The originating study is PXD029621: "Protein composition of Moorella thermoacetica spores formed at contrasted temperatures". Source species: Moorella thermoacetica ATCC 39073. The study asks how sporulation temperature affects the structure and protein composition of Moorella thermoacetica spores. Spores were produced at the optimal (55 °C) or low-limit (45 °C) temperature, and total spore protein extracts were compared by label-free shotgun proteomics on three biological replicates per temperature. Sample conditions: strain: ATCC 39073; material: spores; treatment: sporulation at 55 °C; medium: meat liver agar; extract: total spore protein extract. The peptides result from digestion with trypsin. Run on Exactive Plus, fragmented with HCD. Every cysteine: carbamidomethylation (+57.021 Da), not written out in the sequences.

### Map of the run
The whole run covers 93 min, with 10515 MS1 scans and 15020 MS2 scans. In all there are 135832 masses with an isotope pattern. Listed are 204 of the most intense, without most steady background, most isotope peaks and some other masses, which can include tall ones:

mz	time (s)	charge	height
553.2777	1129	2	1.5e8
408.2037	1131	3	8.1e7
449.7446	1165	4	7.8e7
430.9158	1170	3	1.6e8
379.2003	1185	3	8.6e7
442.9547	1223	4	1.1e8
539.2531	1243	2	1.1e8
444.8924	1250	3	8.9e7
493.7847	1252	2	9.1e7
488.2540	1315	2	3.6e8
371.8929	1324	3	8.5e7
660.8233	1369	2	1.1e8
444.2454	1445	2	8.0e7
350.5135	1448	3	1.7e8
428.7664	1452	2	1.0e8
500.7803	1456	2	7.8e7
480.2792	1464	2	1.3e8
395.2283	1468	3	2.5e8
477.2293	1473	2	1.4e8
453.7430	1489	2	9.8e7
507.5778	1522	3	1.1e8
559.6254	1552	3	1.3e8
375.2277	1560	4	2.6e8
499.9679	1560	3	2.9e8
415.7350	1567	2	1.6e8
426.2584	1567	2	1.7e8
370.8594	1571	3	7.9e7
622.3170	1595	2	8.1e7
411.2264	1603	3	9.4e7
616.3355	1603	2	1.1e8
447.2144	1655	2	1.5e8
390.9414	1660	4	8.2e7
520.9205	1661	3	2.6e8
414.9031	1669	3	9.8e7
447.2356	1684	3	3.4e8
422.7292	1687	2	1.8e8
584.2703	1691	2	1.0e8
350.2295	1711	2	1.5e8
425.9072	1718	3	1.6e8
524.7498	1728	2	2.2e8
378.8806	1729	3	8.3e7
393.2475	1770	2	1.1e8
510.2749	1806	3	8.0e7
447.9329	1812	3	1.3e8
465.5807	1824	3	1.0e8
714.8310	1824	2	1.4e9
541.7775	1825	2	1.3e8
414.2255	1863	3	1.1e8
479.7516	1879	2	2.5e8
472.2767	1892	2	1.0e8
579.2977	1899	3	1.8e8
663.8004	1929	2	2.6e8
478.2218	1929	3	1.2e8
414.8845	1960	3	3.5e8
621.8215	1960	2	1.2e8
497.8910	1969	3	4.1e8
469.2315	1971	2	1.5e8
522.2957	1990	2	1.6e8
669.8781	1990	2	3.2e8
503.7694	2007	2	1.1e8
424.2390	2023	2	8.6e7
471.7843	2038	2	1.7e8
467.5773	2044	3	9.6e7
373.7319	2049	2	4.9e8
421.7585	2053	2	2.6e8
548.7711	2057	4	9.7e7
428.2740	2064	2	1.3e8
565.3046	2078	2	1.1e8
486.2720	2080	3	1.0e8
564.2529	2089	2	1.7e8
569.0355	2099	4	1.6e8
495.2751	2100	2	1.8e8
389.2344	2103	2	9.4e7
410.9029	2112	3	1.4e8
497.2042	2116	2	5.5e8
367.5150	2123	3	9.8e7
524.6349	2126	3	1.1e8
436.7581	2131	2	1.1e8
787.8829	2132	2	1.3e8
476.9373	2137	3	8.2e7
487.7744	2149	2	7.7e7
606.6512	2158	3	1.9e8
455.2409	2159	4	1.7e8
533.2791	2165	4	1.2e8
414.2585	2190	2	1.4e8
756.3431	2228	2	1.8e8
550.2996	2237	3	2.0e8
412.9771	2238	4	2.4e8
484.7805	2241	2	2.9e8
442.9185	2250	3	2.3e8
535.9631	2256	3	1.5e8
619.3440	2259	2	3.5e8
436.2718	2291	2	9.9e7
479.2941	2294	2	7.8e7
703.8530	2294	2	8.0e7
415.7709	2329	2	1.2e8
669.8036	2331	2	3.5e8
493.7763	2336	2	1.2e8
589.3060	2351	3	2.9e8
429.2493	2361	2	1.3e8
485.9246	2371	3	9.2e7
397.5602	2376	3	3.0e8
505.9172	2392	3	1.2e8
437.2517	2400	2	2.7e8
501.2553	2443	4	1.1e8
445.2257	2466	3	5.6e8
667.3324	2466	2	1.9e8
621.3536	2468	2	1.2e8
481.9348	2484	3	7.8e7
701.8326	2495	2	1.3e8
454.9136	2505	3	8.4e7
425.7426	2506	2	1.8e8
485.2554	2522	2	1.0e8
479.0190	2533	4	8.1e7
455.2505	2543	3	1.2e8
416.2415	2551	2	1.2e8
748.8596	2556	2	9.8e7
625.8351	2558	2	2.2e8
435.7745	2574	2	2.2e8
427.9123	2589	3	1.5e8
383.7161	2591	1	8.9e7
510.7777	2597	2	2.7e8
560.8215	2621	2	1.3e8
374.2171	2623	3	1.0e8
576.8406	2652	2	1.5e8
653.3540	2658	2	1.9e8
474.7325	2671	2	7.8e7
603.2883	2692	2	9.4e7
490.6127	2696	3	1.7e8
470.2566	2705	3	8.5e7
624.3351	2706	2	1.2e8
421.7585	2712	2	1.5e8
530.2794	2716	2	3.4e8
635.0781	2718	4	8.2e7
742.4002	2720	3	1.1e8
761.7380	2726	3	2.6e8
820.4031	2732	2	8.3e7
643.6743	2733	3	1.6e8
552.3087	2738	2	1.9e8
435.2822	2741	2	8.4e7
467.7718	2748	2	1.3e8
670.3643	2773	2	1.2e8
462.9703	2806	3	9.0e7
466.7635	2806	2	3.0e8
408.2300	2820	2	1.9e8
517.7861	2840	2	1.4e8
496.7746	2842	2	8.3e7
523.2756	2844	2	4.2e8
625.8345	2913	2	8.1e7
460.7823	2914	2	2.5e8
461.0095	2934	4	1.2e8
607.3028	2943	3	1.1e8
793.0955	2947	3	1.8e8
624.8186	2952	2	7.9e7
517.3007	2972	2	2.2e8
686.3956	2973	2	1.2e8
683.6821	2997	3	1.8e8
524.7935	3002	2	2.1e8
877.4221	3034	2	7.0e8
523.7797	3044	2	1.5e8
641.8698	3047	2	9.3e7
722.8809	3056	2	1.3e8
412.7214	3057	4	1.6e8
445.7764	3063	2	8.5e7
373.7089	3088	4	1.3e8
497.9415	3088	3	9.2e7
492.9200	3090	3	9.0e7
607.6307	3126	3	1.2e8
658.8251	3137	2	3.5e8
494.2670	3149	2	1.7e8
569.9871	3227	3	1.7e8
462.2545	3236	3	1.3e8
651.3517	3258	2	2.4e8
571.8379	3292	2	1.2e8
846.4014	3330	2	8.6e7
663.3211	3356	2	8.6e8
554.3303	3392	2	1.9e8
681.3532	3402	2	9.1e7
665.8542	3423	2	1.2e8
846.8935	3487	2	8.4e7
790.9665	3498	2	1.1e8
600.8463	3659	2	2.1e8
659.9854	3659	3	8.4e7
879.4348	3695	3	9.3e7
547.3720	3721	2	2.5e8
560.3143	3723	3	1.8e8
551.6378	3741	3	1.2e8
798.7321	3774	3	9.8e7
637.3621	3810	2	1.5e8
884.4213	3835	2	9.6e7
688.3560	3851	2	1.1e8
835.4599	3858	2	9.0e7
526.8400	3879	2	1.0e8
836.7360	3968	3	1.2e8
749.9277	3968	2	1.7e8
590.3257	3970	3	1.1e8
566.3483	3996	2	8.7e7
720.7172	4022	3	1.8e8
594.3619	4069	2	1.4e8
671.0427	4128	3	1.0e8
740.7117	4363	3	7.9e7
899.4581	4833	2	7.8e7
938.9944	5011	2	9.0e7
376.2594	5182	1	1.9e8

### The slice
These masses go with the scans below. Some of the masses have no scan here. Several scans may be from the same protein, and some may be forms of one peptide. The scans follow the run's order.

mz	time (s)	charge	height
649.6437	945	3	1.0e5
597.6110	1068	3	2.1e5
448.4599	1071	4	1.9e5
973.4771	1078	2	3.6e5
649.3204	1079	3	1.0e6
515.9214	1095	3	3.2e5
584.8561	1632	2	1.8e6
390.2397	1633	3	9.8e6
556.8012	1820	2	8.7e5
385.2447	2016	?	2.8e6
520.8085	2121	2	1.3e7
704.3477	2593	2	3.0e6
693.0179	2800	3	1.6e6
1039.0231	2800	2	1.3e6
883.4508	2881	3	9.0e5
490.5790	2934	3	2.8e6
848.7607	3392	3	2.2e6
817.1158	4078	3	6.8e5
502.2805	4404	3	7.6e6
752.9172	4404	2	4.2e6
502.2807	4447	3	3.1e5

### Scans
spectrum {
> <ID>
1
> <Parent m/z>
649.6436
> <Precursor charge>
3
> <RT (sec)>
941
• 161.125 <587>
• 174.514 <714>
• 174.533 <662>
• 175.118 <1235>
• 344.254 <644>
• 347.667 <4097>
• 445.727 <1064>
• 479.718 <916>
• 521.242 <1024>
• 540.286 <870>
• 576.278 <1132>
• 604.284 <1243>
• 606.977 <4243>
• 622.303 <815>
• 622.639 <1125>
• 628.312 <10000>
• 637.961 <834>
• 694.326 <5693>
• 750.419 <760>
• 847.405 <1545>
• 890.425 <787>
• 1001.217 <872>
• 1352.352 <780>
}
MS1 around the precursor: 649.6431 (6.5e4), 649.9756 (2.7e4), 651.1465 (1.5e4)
Top candidate: REHGVDLTQDKM(ox)AM(ox)QR
Assignment confidence: 75%
Explained peaks: y1 = 175.118; y4 = 521.242; b6 = 694.326; b6²⁺ = 347.667; b10²⁺ = 576.278; y5-CH4SO = 604.284; y7-CH4SO = 847.405; b8-H2O²⁺ = 445.727; precursor-CH4SO³⁺ = 628.312

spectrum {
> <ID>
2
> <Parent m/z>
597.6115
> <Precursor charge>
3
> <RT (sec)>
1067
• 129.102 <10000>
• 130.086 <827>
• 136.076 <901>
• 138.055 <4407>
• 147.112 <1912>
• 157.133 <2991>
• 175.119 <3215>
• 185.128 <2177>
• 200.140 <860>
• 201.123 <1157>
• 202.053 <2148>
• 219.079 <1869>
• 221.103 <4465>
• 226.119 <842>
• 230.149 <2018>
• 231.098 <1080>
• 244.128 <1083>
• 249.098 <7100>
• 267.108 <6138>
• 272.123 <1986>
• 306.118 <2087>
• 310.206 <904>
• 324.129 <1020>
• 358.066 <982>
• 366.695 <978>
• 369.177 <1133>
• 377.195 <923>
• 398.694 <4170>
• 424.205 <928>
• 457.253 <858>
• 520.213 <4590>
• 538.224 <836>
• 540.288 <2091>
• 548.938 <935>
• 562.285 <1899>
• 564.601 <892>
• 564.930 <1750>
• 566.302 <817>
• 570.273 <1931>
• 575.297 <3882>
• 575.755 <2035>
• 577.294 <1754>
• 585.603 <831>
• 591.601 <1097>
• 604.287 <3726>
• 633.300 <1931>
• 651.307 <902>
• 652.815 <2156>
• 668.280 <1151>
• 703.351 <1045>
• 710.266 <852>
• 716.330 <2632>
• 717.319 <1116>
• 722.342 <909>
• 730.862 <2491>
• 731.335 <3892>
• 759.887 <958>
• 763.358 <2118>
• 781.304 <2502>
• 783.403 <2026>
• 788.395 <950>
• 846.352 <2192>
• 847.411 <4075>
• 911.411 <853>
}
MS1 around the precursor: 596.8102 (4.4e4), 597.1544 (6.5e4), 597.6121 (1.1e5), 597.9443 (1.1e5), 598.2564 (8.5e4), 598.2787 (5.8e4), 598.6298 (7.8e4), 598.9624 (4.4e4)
Top candidate: EHGVDLTQDKM(ox)AM(ox)QR
Assignment confidence: 99%
Explained peaks: y1 = 175.119; y5 = 668.280; y6²⁺ = 398.694; y7 = 911.411; b2 = 267.108; b3 = 324.129; b5 = 538.224; b6 = 651.307; y4-CH4SO = 457.253; y5-CH4SO = 604.287; y6-CH4SO²⁺ = 366.695; y7-CH4SO = 847.411; b2-H2O = 249.098; b3-H2O = 306.118; b5-H2O = 520.213; b6-H2O = 633.300; precursor-H2O³⁺ = 591.601; int(GVD) = 272.123

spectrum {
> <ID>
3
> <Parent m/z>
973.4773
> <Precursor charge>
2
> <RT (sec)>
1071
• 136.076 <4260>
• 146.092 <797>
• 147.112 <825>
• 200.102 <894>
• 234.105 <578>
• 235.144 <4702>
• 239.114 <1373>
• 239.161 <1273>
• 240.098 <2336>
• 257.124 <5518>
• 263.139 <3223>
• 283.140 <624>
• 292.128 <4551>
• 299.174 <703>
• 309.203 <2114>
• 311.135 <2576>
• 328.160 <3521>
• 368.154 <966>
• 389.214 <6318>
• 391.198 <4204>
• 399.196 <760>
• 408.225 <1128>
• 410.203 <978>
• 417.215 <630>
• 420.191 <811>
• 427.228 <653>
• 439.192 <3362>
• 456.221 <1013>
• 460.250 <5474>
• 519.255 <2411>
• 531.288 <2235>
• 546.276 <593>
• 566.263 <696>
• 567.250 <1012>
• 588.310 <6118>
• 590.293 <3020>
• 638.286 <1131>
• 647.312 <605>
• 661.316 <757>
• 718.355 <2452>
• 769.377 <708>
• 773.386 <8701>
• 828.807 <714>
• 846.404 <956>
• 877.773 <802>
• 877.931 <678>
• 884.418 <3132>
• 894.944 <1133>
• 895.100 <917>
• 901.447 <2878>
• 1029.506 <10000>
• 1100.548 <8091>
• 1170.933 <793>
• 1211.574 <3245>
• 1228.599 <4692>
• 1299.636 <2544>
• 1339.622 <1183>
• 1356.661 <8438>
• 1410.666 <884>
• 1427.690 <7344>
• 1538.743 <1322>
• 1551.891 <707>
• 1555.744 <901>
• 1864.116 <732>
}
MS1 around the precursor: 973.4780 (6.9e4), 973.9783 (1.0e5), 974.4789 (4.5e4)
Top candidate: VYQQAGAQAGAQGQGAAGGQK
Assignment confidence: 99%
Explained peaks: y1 = 147.112; y4 = 389.214; y5 = 460.250; y6 = 531.288; y7 = 588.310; y9 = 773.386; y10 = 901.447; y12 = 1029.506; y13 = 1100.548; y14 = 1228.599; y15 = 1299.636; y16 = 1356.661; y17 = 1427.690; y18 = 1555.744; b2 = 263.139; b3 = 391.198; b4 = 519.255; b5 = 590.293; b6 = 647.312; b7 = 718.355; b8 = 846.404; y10-NH3 = 884.418; y14-NH3 = 1211.574; y16-NH3 = 1339.622; y17-NH3 = 1410.666; y18-NH3 = 1538.743; a2 = 235.144; int(QA) = 200.102; int(QQ) = 257.124; int(YQ) = 292.128; int(QQA) = 328.160; immonium Y = 136.076

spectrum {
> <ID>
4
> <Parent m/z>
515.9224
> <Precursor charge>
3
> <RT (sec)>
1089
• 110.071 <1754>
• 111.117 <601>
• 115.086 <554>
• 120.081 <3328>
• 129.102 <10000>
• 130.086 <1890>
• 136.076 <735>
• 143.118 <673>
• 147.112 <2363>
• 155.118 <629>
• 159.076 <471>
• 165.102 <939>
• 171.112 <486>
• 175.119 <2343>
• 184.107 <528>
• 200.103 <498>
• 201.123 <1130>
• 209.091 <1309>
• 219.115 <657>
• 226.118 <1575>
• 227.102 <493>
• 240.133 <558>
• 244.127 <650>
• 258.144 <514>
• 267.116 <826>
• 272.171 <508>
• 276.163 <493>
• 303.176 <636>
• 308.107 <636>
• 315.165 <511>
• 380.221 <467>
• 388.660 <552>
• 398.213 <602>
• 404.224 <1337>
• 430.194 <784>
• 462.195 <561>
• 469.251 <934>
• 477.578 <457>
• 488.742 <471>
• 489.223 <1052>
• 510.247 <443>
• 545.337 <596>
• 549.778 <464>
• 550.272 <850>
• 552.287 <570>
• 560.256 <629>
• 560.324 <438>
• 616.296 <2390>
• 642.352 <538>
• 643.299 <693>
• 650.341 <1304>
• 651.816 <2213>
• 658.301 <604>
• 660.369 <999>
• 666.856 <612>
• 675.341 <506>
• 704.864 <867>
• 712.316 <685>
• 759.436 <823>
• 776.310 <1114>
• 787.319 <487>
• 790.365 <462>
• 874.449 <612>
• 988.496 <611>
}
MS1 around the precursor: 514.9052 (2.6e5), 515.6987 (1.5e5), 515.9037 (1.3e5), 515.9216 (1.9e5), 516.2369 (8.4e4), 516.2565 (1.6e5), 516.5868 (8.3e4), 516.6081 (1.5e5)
Top candidate: DKADQNDVDRIEK
Assignment confidence: 99%
Explained peaks: y1 = 147.112; y4 = 545.337; y5 = 660.369; y6 = 759.436; y6²⁺ = 380.221; y7 = 874.449; y8 = 988.496; y10²⁺ = 616.296; y11²⁺ = 651.816; y12³⁺ = 477.578; b2 = 244.127; b3 = 315.165; b4 = 430.194; b7 = 787.319; y1-H2O = 129.102; y1-NH3 = 130.086; y2-H2O = 258.144; y5-H2O = 642.352; y9-H2O²⁺ = 549.778; y9-NH3²⁺ = 550.272; y11-NH3²⁺ = 643.299; b2-H2O = 226.118; b2-NH3 = 227.102; precursor-NH3³⁺ = 510.247

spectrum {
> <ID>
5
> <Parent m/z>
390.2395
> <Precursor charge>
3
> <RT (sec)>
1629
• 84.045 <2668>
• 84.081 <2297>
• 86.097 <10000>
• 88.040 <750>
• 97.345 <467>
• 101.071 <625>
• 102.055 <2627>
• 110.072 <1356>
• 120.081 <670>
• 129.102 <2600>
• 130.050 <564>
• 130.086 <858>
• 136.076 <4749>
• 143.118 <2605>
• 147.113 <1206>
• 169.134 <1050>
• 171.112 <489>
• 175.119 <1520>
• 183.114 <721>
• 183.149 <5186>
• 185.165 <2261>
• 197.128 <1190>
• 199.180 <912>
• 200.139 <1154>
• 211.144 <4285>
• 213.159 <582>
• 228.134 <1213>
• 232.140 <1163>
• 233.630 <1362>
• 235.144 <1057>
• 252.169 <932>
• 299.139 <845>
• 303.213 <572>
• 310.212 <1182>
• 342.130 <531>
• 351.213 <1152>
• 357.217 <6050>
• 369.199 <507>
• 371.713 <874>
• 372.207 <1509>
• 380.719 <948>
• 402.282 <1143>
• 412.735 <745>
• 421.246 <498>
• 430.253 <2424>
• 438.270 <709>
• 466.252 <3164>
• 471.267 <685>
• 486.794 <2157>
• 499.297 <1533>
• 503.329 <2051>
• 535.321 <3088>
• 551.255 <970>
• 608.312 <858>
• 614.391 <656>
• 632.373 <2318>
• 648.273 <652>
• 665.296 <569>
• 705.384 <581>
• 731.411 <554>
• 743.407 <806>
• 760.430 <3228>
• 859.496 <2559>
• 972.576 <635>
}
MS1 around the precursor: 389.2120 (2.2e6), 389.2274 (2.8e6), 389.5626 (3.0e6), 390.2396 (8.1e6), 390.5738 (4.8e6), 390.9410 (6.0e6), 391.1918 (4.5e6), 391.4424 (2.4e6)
Top candidate: VPLVQETVRK
Assignment confidence: 99%
Explained peaks: y1 = 147.113; y2 = 303.213; y3 = 402.282; y4 = 503.329; y4²⁺ = 252.169; y5 = 632.373; y6 = 760.430; y6²⁺ = 380.719; y7 = 859.496; y7²⁺ = 430.253; y8 = 972.576; y8²⁺ = 486.794; y9²⁺ = 535.321; y9³⁺ = 357.217; b2 = 197.128; b3 = 310.212; y1-H2O = 129.102; y1-NH3 = 130.086; y6-NH3 = 743.407; y6-H2O²⁺ = 371.713; y6-NH3²⁺ = 372.207; y7-H2O²⁺ = 421.246; a2 = 169.134; int(PLVQ) = 438.270; immonium E-H2O = 84.045; immonium K-NH3 = 84.081; immonium L/I = 86.097; immonium Q = 101.071; immonium E = 102.055

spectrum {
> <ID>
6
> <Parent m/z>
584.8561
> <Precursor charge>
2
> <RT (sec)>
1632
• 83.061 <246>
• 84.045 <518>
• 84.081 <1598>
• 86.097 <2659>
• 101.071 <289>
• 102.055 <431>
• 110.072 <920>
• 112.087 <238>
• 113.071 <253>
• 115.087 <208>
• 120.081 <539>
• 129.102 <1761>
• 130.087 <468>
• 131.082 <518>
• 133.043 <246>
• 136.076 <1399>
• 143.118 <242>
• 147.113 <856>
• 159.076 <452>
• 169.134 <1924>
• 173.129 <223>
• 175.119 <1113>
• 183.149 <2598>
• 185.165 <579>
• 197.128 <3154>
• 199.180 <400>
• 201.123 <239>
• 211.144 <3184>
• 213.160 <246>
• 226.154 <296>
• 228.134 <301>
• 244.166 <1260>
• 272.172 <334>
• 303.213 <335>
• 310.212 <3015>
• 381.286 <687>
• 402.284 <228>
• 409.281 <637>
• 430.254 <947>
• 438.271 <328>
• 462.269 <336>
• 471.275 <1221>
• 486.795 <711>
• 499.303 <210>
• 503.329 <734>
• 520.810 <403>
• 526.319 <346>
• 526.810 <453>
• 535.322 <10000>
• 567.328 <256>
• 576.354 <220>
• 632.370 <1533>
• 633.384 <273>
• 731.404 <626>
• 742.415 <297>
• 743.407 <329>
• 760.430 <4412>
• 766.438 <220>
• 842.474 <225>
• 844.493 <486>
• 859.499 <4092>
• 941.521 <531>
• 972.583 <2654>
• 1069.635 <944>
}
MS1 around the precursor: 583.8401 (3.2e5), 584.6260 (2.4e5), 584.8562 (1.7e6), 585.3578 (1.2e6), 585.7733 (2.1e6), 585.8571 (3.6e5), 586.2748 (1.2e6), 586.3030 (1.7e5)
Same neutral mass as scan 5, in a different charge state and at about the same time. Shared peaks include that scan's y4, y5, y6, y7, y7²⁺, y8, y8²⁺ and y9²⁺.
Top candidate: VPLVQETVRK
Assignment confidence: 99%
Explained peaks: y1 = 147.113; y2 = 303.213; y3 = 402.284; y4 = 503.329; y5 = 632.370; y6 = 760.430; y7 = 859.499; y7²⁺ = 430.254; y8 = 972.583; y8²⁺ = 486.795; y9 = 1069.635; y9²⁺ = 535.322; b2 = 197.128; b3 = 310.212; b4 = 409.281; y1-H2O = 129.102; y1-NH3 = 130.087; y6-H2O = 742.415; y6-NH3 = 743.407; y7-NH3 = 842.474; y9-H2O²⁺ = 526.319; y9-NH3²⁺ = 526.810; a2 = 169.134; a4 = 381.286; int(TV-CO) = 173.129; int(PL-CO) = 183.149; int(LV-CO) = 185.165; int(TV) = 201.123; int(PL) = 211.144; int(LV) = 213.160; int(VQ) = 228.134; int(PLVQ) = 438.271; immonium E-H2O = 84.045; immonium K-NH3 = 84.081; immonium L/I = 86.097; immonium Q = 101.071; immonium E = 102.055; immonium R-NH3 = 112.087

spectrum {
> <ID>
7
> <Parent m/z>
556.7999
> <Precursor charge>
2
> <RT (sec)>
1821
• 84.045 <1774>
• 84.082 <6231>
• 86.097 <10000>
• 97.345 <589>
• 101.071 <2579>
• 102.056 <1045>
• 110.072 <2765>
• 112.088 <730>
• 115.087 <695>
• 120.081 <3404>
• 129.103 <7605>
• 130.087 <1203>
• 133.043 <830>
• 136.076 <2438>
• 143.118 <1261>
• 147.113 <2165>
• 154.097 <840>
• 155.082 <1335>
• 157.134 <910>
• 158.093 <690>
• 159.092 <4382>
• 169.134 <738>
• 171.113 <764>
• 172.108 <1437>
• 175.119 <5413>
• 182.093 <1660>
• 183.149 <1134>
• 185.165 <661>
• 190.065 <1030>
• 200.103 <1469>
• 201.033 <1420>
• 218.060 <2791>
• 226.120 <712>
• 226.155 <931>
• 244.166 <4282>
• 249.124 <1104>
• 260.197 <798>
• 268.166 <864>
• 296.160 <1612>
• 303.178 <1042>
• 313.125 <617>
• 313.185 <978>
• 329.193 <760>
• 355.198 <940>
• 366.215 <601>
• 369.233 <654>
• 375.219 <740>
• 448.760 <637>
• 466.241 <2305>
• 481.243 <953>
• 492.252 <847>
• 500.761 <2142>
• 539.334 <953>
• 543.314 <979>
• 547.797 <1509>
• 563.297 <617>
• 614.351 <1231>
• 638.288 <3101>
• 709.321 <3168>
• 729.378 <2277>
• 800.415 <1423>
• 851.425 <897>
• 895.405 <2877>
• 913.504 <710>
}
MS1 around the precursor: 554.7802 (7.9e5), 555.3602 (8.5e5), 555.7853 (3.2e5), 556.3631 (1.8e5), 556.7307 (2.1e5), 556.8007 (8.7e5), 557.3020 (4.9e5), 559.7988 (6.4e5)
Top candidate: QALADAGLEPK
Assignment confidence: 99%
Explained peaks: y1 = 147.113; y2 = 244.166; y5 = 543.314; y6 = 614.351; y7 = 729.378; y8 = 800.415; y9 = 913.504; b2 = 200.103; b3 = 313.185; y1-H2O = 129.103; y1-NH3 = 130.087; y2-H2O = 226.155; y3-H2O = 355.198; b2-H2O = 182.093; b3-NH3 = 296.160; b4-H2O = 366.215; b5-H2O = 481.243; b9-H2O = 851.425; a1 = 101.071; a2 = 172.108; precursor-H2O²⁺ = 547.797; immonium E-H2O = 84.045; immonium K-NH3 = 84.082; immonium L/I = 86.097; immonium E = 102.056

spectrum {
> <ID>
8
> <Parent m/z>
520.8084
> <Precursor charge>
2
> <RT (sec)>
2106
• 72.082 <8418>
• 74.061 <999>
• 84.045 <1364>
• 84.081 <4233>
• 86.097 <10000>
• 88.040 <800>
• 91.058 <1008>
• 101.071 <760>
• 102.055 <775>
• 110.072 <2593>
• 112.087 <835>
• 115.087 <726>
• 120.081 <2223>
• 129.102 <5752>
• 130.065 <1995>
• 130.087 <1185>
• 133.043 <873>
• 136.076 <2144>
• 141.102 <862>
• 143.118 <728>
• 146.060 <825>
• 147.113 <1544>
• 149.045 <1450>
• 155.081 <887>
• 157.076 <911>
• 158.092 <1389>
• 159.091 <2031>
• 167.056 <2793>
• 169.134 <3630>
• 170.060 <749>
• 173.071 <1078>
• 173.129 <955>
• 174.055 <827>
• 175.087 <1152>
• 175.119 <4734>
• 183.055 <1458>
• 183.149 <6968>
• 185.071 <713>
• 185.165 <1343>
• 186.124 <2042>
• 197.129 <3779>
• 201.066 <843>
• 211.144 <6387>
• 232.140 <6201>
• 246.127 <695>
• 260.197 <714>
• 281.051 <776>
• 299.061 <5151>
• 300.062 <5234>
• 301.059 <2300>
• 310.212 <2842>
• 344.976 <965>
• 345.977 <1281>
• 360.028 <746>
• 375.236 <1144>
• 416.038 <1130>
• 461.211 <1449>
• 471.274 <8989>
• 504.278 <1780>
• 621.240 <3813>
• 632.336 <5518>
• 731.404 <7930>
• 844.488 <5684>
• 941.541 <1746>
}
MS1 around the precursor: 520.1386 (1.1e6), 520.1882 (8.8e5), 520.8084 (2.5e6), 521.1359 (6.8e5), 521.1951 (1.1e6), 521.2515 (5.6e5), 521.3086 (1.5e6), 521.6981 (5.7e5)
Relative to scan 5, the neutral mass is about 128.09 Da lighter. Shared peaks include scan 5's b2 and b3. Shifted by that mass: scan 5's y2 to 175.119 (y1 here), y4 to 375.236 (y3 here), y5 to 504.278 (y4 here), y6 to 632.336 (y5 here), y7 to 731.404 (y6 here).
Top candidate: VPLVQETVR
Assignment confidence: 99%
Explained peaks: y1 = 175.119; y3 = 375.236; y4 = 504.278; y5 = 632.336; y6 = 731.404; y7 = 844.488; y8 = 941.541; y8²⁺ = 471.274; b2 = 197.129; b3 = 310.212; y1-NH3 = 158.092; a2 = 169.134; int(PL-CO) = 183.149; int(PL) = 211.144; immonium V = 72.082; immonium T = 74.061; immonium E-H2O = 84.045; immonium L/I = 86.097; immonium Q = 101.071; immonium E = 102.055; immonium R-NH3 = 112.087

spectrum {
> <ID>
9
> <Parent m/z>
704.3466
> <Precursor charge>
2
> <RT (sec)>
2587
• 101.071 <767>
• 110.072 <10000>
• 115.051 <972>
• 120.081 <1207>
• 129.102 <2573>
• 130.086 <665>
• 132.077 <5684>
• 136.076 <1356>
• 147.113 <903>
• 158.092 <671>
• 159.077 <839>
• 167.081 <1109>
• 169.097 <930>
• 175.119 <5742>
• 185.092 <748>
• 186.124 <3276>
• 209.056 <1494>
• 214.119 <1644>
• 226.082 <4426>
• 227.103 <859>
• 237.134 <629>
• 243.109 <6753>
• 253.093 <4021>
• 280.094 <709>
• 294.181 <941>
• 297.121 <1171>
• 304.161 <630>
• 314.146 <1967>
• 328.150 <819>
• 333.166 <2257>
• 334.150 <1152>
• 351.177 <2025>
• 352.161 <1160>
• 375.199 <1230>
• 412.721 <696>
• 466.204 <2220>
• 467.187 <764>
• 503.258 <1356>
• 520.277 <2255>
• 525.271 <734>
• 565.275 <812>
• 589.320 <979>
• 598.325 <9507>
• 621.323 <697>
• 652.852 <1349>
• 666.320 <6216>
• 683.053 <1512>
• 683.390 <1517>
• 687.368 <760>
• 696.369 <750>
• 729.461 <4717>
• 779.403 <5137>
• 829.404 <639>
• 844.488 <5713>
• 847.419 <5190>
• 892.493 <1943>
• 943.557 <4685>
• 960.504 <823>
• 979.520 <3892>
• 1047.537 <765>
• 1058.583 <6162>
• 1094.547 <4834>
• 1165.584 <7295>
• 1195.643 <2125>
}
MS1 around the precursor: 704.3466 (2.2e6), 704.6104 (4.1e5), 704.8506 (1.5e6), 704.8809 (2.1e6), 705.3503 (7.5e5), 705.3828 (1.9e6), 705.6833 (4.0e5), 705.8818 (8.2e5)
Top candidate: NQADSLIYQAER
Assignment confidence: 99%
Explained peaks: y1 = 175.119; y2 = 304.161; y3 = 375.199; y4 = 503.258; y5 = 666.320; y6 = 779.403; y7 = 892.493; y8 = 979.520; y9 = 1094.547; y10 = 1165.584; b2 = 243.109; b3 = 314.146; y1-NH3 = 158.092; b2-NH3 = 226.082; b3-NH3 = 297.121; immonium Q = 101.071; immonium Y = 136.076
Looks chimeric with: NVHDVDSLQLIR/2 at m/z 704.88, with b2 = 214.119; b3 = 351.177; b4 = 466.204; b5 = 565.275; y6 = 729.461; y7 = 844.488; y8 = 943.557; y9 = 1058.583; y10 = 1195.643

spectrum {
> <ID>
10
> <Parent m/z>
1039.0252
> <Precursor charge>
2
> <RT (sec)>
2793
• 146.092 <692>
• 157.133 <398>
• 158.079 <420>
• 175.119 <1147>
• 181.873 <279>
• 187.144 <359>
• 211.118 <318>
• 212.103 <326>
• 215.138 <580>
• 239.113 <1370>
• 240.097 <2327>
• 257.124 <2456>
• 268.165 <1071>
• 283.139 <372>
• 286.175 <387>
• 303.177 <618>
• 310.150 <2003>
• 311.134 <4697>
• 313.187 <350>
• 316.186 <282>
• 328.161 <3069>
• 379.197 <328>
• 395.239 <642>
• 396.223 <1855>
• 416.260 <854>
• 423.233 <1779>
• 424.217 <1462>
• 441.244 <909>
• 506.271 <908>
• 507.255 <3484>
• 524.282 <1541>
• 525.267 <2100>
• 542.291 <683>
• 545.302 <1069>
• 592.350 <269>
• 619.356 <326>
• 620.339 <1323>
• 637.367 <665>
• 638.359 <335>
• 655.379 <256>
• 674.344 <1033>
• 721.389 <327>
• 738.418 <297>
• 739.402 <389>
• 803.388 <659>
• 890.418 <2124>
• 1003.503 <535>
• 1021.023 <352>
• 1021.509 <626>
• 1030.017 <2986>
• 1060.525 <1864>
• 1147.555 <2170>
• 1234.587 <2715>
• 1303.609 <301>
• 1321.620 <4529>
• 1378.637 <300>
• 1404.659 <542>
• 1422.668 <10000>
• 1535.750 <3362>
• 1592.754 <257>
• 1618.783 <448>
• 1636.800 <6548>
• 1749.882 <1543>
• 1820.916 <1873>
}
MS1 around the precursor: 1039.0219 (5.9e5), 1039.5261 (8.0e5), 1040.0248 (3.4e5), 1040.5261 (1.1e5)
Top candidate: QQAITITSSSGLSEEEIQR
Assignment confidence: 99%
Explained peaks: y1 = 175.119; y2 = 303.177; y3 = 416.260; y4 = 545.302; y5 = 674.344; y6 = 803.388; y7 = 890.418; y8 = 1003.503; y9 = 1060.525; y10 = 1147.555; y11 = 1234.587; y12 = 1321.620; y13 = 1422.668; y14 = 1535.750; y15 = 1636.800; y16 = 1749.882; y17 = 1820.916; b2 = 257.124; b3 = 328.161; b4 = 441.244; b5 = 542.291; b6 = 655.379; y12-H2O = 1303.609; y13-H2O = 1404.659; y15-H2O = 1618.783; b2-H2O = 239.113; b2-NH3 = 240.097; b3-H2O = 310.150; b3-NH3 = 311.134; b4-H2O = 423.233; b4-NH3 = 424.217; b5-H2O = 524.282; b5-NH3 = 525.267; b6-H2O = 637.367; b7-H2O = 738.418; b7-NH3 = 739.402; precursor-H2O²⁺ = 1030.017; int(IT-CO) = 187.144; int(IT) = 215.138; int(AIT-H2O) = 268.165; int(AIT) = 286.175; int(QAI) = 313.187; int(TIT) = 316.186

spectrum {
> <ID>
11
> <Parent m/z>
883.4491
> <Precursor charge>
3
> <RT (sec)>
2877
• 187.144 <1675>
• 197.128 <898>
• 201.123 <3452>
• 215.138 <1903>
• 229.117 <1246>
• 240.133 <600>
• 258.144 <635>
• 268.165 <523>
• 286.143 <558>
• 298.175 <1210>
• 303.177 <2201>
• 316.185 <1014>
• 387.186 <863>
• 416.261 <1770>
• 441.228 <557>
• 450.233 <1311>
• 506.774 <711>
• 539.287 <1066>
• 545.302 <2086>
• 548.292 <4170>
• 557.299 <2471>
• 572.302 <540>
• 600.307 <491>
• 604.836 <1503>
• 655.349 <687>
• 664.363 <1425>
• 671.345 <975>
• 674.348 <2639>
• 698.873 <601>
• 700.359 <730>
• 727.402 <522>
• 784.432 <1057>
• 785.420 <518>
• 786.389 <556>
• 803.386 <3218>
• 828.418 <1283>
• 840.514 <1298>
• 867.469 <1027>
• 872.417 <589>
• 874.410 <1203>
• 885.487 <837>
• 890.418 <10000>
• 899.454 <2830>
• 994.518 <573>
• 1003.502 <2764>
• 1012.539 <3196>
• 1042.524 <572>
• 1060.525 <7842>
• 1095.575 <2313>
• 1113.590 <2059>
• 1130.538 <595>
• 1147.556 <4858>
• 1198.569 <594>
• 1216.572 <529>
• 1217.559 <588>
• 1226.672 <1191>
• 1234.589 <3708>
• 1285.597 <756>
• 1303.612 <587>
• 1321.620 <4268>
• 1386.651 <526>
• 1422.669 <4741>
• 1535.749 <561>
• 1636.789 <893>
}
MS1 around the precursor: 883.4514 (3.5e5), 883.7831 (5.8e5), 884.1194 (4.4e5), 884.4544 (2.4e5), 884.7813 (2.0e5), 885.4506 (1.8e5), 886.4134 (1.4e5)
Relative to scan 10, the neutral mass is about 571.29 Da heavier. Recurring here: scan 10's y8, y9, y10, y11, y12, y13, y14 and y15. Moved by the same mass: that scan's b2 to 828.418 (b8 here), b3 to 899.454 (b9 here), b4 to 1012.539 (b10 here), b5 to 1113.590 (b11 here), b6 to 1226.672 (b12 here).
Top candidate: DLGTGKQQAITITSSSGLSEEEIQR
Assignment confidence: 99%
Explained peaks: y2 = 303.177; y3 = 416.261; y4 = 545.302; y5 = 674.348; y6 = 803.386; y7 = 890.418; y8 = 1003.502; y9 = 1060.525; y10 = 1147.556; y11 = 1234.589; y12 = 1321.620; y13 = 1422.669; y14 = 1535.749; y15 = 1636.789; b2 = 229.117; b3 = 286.143; b4 = 387.186; b6 = 572.302; b7 = 700.359; b8 = 828.418; b9 = 899.454; b9²⁺ = 450.233; b10 = 1012.539; b10²⁺ = 506.774; b11 = 1113.590; b11²⁺ = 557.299; b12 = 1226.672; b13²⁺ = 664.363; y7-H2O = 872.417; y10-NH3 = 1130.538; y11-H2O = 1216.572; y11-NH3 = 1217.559; y12-H2O = 1303.612; b9-H2O²⁺ = 441.228; b11-H2O = 1095.575; b11-H2O²⁺ = 548.292; b12-H2O²⁺ = 604.836; b14-H2O²⁺ = 698.873; a2 = 201.123; a3 = 258.144; int(IT-CO) = 187.144; int(IT-H2O) = 197.128; int(IT) = 215.138; int(TIT-H2O) = 298.175; int(TIT) = 316.185

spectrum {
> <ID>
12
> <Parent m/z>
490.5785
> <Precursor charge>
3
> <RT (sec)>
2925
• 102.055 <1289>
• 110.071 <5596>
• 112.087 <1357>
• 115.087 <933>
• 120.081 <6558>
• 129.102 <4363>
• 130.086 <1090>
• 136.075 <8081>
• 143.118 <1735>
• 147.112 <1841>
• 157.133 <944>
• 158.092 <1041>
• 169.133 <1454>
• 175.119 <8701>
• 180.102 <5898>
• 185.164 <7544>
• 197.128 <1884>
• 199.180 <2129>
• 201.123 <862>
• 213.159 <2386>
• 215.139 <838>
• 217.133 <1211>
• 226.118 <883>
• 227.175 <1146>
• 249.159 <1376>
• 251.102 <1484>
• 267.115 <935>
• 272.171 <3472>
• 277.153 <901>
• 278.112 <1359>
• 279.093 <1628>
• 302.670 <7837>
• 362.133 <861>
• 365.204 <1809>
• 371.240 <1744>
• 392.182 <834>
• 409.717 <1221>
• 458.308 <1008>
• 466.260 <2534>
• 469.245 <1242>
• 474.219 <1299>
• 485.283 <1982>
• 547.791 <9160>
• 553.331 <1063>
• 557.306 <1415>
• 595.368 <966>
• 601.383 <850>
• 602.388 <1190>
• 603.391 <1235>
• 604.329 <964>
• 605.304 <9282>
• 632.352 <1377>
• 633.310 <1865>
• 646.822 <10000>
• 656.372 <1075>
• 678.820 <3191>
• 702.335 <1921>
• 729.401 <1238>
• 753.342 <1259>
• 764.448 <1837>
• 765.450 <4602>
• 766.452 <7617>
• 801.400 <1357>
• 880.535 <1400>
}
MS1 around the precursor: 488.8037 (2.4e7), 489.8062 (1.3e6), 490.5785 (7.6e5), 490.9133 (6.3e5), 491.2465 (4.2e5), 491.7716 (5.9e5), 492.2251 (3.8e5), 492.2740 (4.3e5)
Top candidate: IM(ox)DYLVDICRR
Assignment confidence: 99%
Explained peaks: y1 = 175.119; y4 = 604.329; y4²⁺ = 302.670; y6²⁺ = 409.717; y7²⁺ = 466.260; y8²⁺ = 547.791; y9²⁺ = 605.304; y10²⁺ = 678.820; y1-NH3 = 158.092; y3-NH3 = 474.219; y5-NH3 = 702.335; y6-NH3 = 801.400; y10-CH4SO²⁺ = 646.822; b2-CH4SO = 197.128; precursor-CH4SO³⁺ = 469.245; int(DYL) = 392.182; immonium R-NH3 = 112.087; immonium Y = 136.075

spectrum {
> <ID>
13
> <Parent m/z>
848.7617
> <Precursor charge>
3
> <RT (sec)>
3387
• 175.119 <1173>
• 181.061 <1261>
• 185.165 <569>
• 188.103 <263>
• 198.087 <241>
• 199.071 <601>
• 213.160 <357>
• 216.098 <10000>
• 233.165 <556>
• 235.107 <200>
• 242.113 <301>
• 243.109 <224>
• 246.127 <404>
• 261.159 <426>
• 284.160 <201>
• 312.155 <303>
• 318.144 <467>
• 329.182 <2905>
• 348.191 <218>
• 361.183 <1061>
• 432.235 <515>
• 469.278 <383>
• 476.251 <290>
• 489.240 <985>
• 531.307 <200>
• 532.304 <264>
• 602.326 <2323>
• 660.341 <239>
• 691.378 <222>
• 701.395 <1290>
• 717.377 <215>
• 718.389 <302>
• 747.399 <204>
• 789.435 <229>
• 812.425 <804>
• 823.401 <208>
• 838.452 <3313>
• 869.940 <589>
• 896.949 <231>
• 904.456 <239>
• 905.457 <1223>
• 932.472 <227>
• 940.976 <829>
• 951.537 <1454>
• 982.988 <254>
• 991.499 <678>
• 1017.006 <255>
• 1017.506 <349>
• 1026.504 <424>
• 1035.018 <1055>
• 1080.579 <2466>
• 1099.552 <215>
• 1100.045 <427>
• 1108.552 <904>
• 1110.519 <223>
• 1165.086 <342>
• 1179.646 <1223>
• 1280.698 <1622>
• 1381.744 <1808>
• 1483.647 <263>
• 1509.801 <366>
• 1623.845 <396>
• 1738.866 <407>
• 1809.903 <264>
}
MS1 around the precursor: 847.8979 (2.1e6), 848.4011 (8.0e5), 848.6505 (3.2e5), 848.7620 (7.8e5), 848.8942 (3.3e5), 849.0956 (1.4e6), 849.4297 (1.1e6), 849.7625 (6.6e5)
Top candidate: SQIFSTAADNQTTVEIHVLQGER
Assignment confidence: 99%
Explained peaks: y1 = 175.119; y3 = 361.183; y4 = 489.240; y5 = 602.326; y6 = 701.395; y7 = 838.452; y8 = 951.537; y9 = 1080.579; y10 = 1179.646; y11 = 1280.698; y12 = 1381.744; y12²⁺ = 691.378; y13 = 1509.801; y14 = 1623.845; y14²⁺ = 812.425; y15 = 1738.866; y15²⁺ = 869.940; y16 = 1809.903; y16²⁺ = 905.457; y17²⁺ = 940.976; y18²⁺ = 991.499; y19²⁺ = 1035.018; y20²⁺ = 1108.552; y21²⁺ = 1165.086; b2 = 216.098; b3 = 329.182; b4 = 476.251; y16-NH3²⁺ = 896.949; y18-NH3²⁺ = 982.988; y19-NH3²⁺ = 1026.504; y20-H2O²⁺ = 1099.552; y20-NH3²⁺ = 1100.045; b2-H2O = 198.087; b2-NH3 = 199.071; b3-NH3 = 312.155; a2 = 188.103; int(VL-CO) = 185.165; int(VL) = 213.160; int(IF-CO) = 233.165; int(FS) = 235.107; int(NQ) = 243.109; int(IF) = 261.159; int(IFS) = 348.191

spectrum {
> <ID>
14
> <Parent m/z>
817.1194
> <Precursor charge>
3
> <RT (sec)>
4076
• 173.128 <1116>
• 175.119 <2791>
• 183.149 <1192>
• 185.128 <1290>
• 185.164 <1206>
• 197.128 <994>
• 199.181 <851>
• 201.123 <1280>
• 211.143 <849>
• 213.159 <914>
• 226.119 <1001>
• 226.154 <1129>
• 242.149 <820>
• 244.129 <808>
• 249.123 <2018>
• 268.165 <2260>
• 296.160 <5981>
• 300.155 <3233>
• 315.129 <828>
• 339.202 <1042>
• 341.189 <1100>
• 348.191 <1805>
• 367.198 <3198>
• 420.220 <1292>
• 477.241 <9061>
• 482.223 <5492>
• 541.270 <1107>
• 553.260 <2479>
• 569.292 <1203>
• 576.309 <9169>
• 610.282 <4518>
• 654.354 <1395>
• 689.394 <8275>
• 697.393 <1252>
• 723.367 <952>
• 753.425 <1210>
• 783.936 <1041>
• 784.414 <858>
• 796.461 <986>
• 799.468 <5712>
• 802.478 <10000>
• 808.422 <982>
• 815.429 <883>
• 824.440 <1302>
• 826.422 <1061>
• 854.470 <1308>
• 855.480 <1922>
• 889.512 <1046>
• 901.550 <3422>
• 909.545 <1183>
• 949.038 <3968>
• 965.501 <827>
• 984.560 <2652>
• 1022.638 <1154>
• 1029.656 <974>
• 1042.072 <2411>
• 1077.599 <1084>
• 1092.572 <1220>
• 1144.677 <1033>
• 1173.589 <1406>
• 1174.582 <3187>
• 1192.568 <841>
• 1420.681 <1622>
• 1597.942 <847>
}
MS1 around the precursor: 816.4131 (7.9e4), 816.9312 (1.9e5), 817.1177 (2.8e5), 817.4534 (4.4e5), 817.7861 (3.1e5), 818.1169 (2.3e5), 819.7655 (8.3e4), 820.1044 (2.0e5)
Top candidate: (pyro)-QALADAGLEPKDIDKVLLVGGSTR
Assignment confidence: 90%
Explained peaks: y1 = 175.119; y4 = 420.220; y5 = 477.241; y6 = 576.309; y7 = 689.394; y8 = 802.478; y9 = 901.550; y11 = 1144.677; y15²⁺ = 799.468; y18²⁺ = 949.038; y19²⁺ = 984.560; y20²⁺ = 1042.072; y21²⁺ = 1077.599; b3 = 296.160; b4 = 367.198; b5 = 482.223; b6 = 553.260; b7 = 610.282; b8 = 723.367; b16²⁺ = 824.440; y16-NH3²⁺ = 855.480; b12-H2O = 1174.582; b16-H2O²⁺ = 815.429; a3 = 268.165; a4 = 339.202; int(AL) = 185.128; int(VL-CO) = 185.164; int(VL) = 213.159; int(PK) = 226.154; int(AGL) = 242.149; int(KD) = 244.129; int(LAD) = 300.155; int(ADAG) = 315.129; int(PKDID) = 569.292

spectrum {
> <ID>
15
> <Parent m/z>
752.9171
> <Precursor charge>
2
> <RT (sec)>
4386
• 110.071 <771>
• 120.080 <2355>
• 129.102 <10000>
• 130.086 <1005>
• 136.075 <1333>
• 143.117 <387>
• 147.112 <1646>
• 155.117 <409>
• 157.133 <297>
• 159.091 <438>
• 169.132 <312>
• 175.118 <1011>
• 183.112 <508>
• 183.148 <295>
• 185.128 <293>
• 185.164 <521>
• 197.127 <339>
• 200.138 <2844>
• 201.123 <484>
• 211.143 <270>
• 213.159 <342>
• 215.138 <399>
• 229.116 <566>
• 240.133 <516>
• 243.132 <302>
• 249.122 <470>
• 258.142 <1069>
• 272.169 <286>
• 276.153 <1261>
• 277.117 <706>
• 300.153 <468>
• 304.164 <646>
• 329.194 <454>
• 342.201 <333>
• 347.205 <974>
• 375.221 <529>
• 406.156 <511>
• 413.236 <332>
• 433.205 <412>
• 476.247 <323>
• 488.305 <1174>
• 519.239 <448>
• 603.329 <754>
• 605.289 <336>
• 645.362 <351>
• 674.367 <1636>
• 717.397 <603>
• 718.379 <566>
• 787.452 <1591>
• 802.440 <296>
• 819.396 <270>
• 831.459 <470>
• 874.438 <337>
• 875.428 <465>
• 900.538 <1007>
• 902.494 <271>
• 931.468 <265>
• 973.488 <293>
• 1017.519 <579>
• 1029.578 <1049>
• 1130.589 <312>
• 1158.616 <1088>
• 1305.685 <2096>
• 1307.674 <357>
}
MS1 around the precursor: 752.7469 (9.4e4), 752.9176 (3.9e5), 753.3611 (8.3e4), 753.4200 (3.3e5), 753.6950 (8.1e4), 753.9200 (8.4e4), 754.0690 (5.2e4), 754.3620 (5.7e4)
Top candidate: AKFEELIADLVEK
Assignment confidence: 99%
Explained peaks: y1 = 147.112; y2 = 276.153; y3 = 375.221; y4 = 488.305; y5 = 603.329; y6 = 674.367; y7 = 787.452; y8 = 900.538; y9 = 1029.578; y10 = 1158.616; y11 = 1305.685; y12²⁺ = 717.397; b2 = 200.138; b3 = 347.205; b4 = 476.247; b5 = 605.289; b6 = 718.379; b7 = 831.459; b8 = 902.494; b9 = 1017.519; y1-H2O = 129.102; y1-NH3 = 130.086; y2-H2O = 258.142; b2-NH3 = 183.112; b3-H2O = 329.194; int(IA-CO) = 157.133; int(IA) = 185.128; int(LV-CO) = 185.164; int(DL-CO) = 201.123; int(LV) = 213.159; int(EL-CO) = 215.138; int(DL) = 229.116; int(EL) = 243.132; int(FE-CO) = 249.122; int(FE) = 277.117; int(IAD) = 300.153; int(LVE) = 342.201; int(FEE) = 406.156; int(LIAD) = 413.236; int(FEEL) = 519.239; immonium F = 120.080

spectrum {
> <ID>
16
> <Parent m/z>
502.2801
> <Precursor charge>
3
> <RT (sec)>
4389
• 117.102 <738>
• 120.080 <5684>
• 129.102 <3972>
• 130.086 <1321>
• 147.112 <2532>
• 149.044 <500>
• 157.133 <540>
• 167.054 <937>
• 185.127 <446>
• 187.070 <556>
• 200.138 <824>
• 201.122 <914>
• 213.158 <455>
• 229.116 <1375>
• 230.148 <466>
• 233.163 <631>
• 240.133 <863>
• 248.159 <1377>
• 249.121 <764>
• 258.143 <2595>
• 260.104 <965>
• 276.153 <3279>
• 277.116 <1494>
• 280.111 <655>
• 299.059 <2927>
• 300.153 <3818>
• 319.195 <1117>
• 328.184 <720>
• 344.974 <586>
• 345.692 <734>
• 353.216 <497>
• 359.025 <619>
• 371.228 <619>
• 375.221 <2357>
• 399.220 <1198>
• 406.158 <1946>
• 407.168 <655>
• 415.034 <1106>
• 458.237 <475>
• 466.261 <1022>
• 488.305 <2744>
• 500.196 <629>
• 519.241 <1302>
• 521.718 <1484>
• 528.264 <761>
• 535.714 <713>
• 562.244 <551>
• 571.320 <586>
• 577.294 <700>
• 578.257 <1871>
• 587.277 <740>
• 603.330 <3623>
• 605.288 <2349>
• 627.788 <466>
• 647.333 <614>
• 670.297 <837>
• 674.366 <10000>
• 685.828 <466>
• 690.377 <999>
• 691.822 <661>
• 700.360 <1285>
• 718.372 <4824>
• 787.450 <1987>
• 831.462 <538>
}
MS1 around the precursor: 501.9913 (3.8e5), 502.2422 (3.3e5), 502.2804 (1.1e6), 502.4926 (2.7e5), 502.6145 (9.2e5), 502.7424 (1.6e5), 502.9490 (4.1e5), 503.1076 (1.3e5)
The same neutral mass as scan 15, at another charge and at about the same time. Shared peaks include scan 15's b7, y1, y2, y3, y4, y5, y6 and y7.
Top candidate: AKFEELIADLVEK
Assignment confidence: 99%
Explained peaks: y1 = 147.112; y2 = 276.153; y3 = 375.221; y4 = 488.305; y5 = 603.330; y6 = 674.366; y7 = 787.450; b2 = 200.138; b5 = 605.288; b6 = 718.372; b7 = 831.462; y1-H2O = 129.102; y1-NH3 = 130.086; y2-H2O = 258.143; b4-H2O = 458.237; b5-H2O = 587.277; b6-H2O = 700.360; a5 = 577.294; a6 = 690.377; int(IA-CO) = 157.133; int(IA) = 185.127; int(AD) = 187.070; int(DL-CO) = 201.122; int(LV) = 213.158; int(DL) = 229.116; int(FE-CO) = 249.121; int(FE) = 277.116; int(IAD) = 300.153; int(DLV) = 328.184; int(ADLV) = 399.220; int(FEE) = 406.158; int(FEEL) = 519.241; immonium F = 120.080

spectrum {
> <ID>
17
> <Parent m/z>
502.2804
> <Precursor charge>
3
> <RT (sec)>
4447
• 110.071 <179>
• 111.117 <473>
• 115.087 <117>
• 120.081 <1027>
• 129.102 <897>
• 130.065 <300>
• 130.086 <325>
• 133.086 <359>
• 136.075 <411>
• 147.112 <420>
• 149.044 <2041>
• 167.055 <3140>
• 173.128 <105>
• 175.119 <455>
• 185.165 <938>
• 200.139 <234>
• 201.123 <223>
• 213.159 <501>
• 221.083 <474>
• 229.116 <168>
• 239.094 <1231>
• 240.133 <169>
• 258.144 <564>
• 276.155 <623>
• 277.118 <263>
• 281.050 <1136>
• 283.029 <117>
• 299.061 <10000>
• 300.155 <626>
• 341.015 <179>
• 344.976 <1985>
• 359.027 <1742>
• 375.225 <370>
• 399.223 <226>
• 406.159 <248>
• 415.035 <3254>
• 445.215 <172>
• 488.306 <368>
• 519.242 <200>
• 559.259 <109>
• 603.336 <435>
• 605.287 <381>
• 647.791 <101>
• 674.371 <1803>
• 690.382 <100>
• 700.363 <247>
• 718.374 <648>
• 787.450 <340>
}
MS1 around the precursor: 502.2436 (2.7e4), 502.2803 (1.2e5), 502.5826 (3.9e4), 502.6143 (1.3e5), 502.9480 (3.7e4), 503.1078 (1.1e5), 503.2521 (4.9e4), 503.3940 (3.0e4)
The same neutral mass as scan 15, at another charge. Recurring here: scan 15's b6, y1, y2, y3, y4, y5, y6 and y7.
Top candidate: AKFEELIADLVEK
Assignment confidence: 99%
Explained peaks: y1 = 147.112; y2 = 276.155; y3 = 375.225; y4 = 488.306; y5 = 603.336; y6 = 674.371; y7 = 787.450; b2 = 200.139; b5 = 605.287; b6 = 718.374; y1-H2O = 129.102; y1-NH3 = 130.086; y2-H2O = 258.144; b6-H2O = 700.363; a6 = 690.382; immonium F = 120.081

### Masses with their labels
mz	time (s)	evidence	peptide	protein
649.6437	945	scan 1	REHGVDLTQDKM(ox)AM(ox)QR (uncertain)	dnaK, if the peptide is right
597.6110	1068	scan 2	EHGVDLTQDKM(ox)AM(ox)QR	dnaK
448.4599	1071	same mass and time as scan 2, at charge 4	EHGVDLTQDKM(ox)AM(ox)QR	dnaK
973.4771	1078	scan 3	VYQQAGAQAGAQGQGAAGGQK	dnaK
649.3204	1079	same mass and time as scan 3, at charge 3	VYQQAGAQAGAQGQGAAGGQK	dnaK
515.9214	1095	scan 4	DKADQNDVDRIEK	dnaK
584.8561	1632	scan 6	VPLVQETVRK	dnaK
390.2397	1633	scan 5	VPLVQETVRK	dnaK
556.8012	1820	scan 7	QALADAGLEPK	dnaK
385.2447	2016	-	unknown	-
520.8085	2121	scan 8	VPLVQETVR	dnaK
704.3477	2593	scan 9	NQADSLIYQAER	dnaK
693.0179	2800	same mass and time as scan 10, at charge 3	QQAITITSSSGLSEEEIQR	dnaK
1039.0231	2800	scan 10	QQAITITSSSGLSEEEIQR	dnaK
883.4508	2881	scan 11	DLGTGKQQAITITSSSGLSEEEIQR	dnaK
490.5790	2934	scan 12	IM(ox)DYLVDICRR	dnaK
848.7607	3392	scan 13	SQIFSTAADNQTTVEIHVLQGER	dnaK
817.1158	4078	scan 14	(pyro)-QALADAGLEPKDIDKVLLVGGSTR	dnaK
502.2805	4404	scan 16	AKFEELIADLVEK	dnaK
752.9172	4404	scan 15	AKFEELIADLVEK	dnaK
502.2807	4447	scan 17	AKFEELIADLVEK	dnaK

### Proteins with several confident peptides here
- Scans 2, 3, 4, 5, 6, 7, 8, 9, 10, 11, 12, 13, 14, 15, 16 and 17: 13 peptides of Chaperone protein DnaK (dnaK, Q2RKX4). These scans cover residues 207-232, 274-286, 293-326, 394-416, 461-485, 508-519, 526-538 and 573-593 of its 612 residues. Scan 1 may belong here too.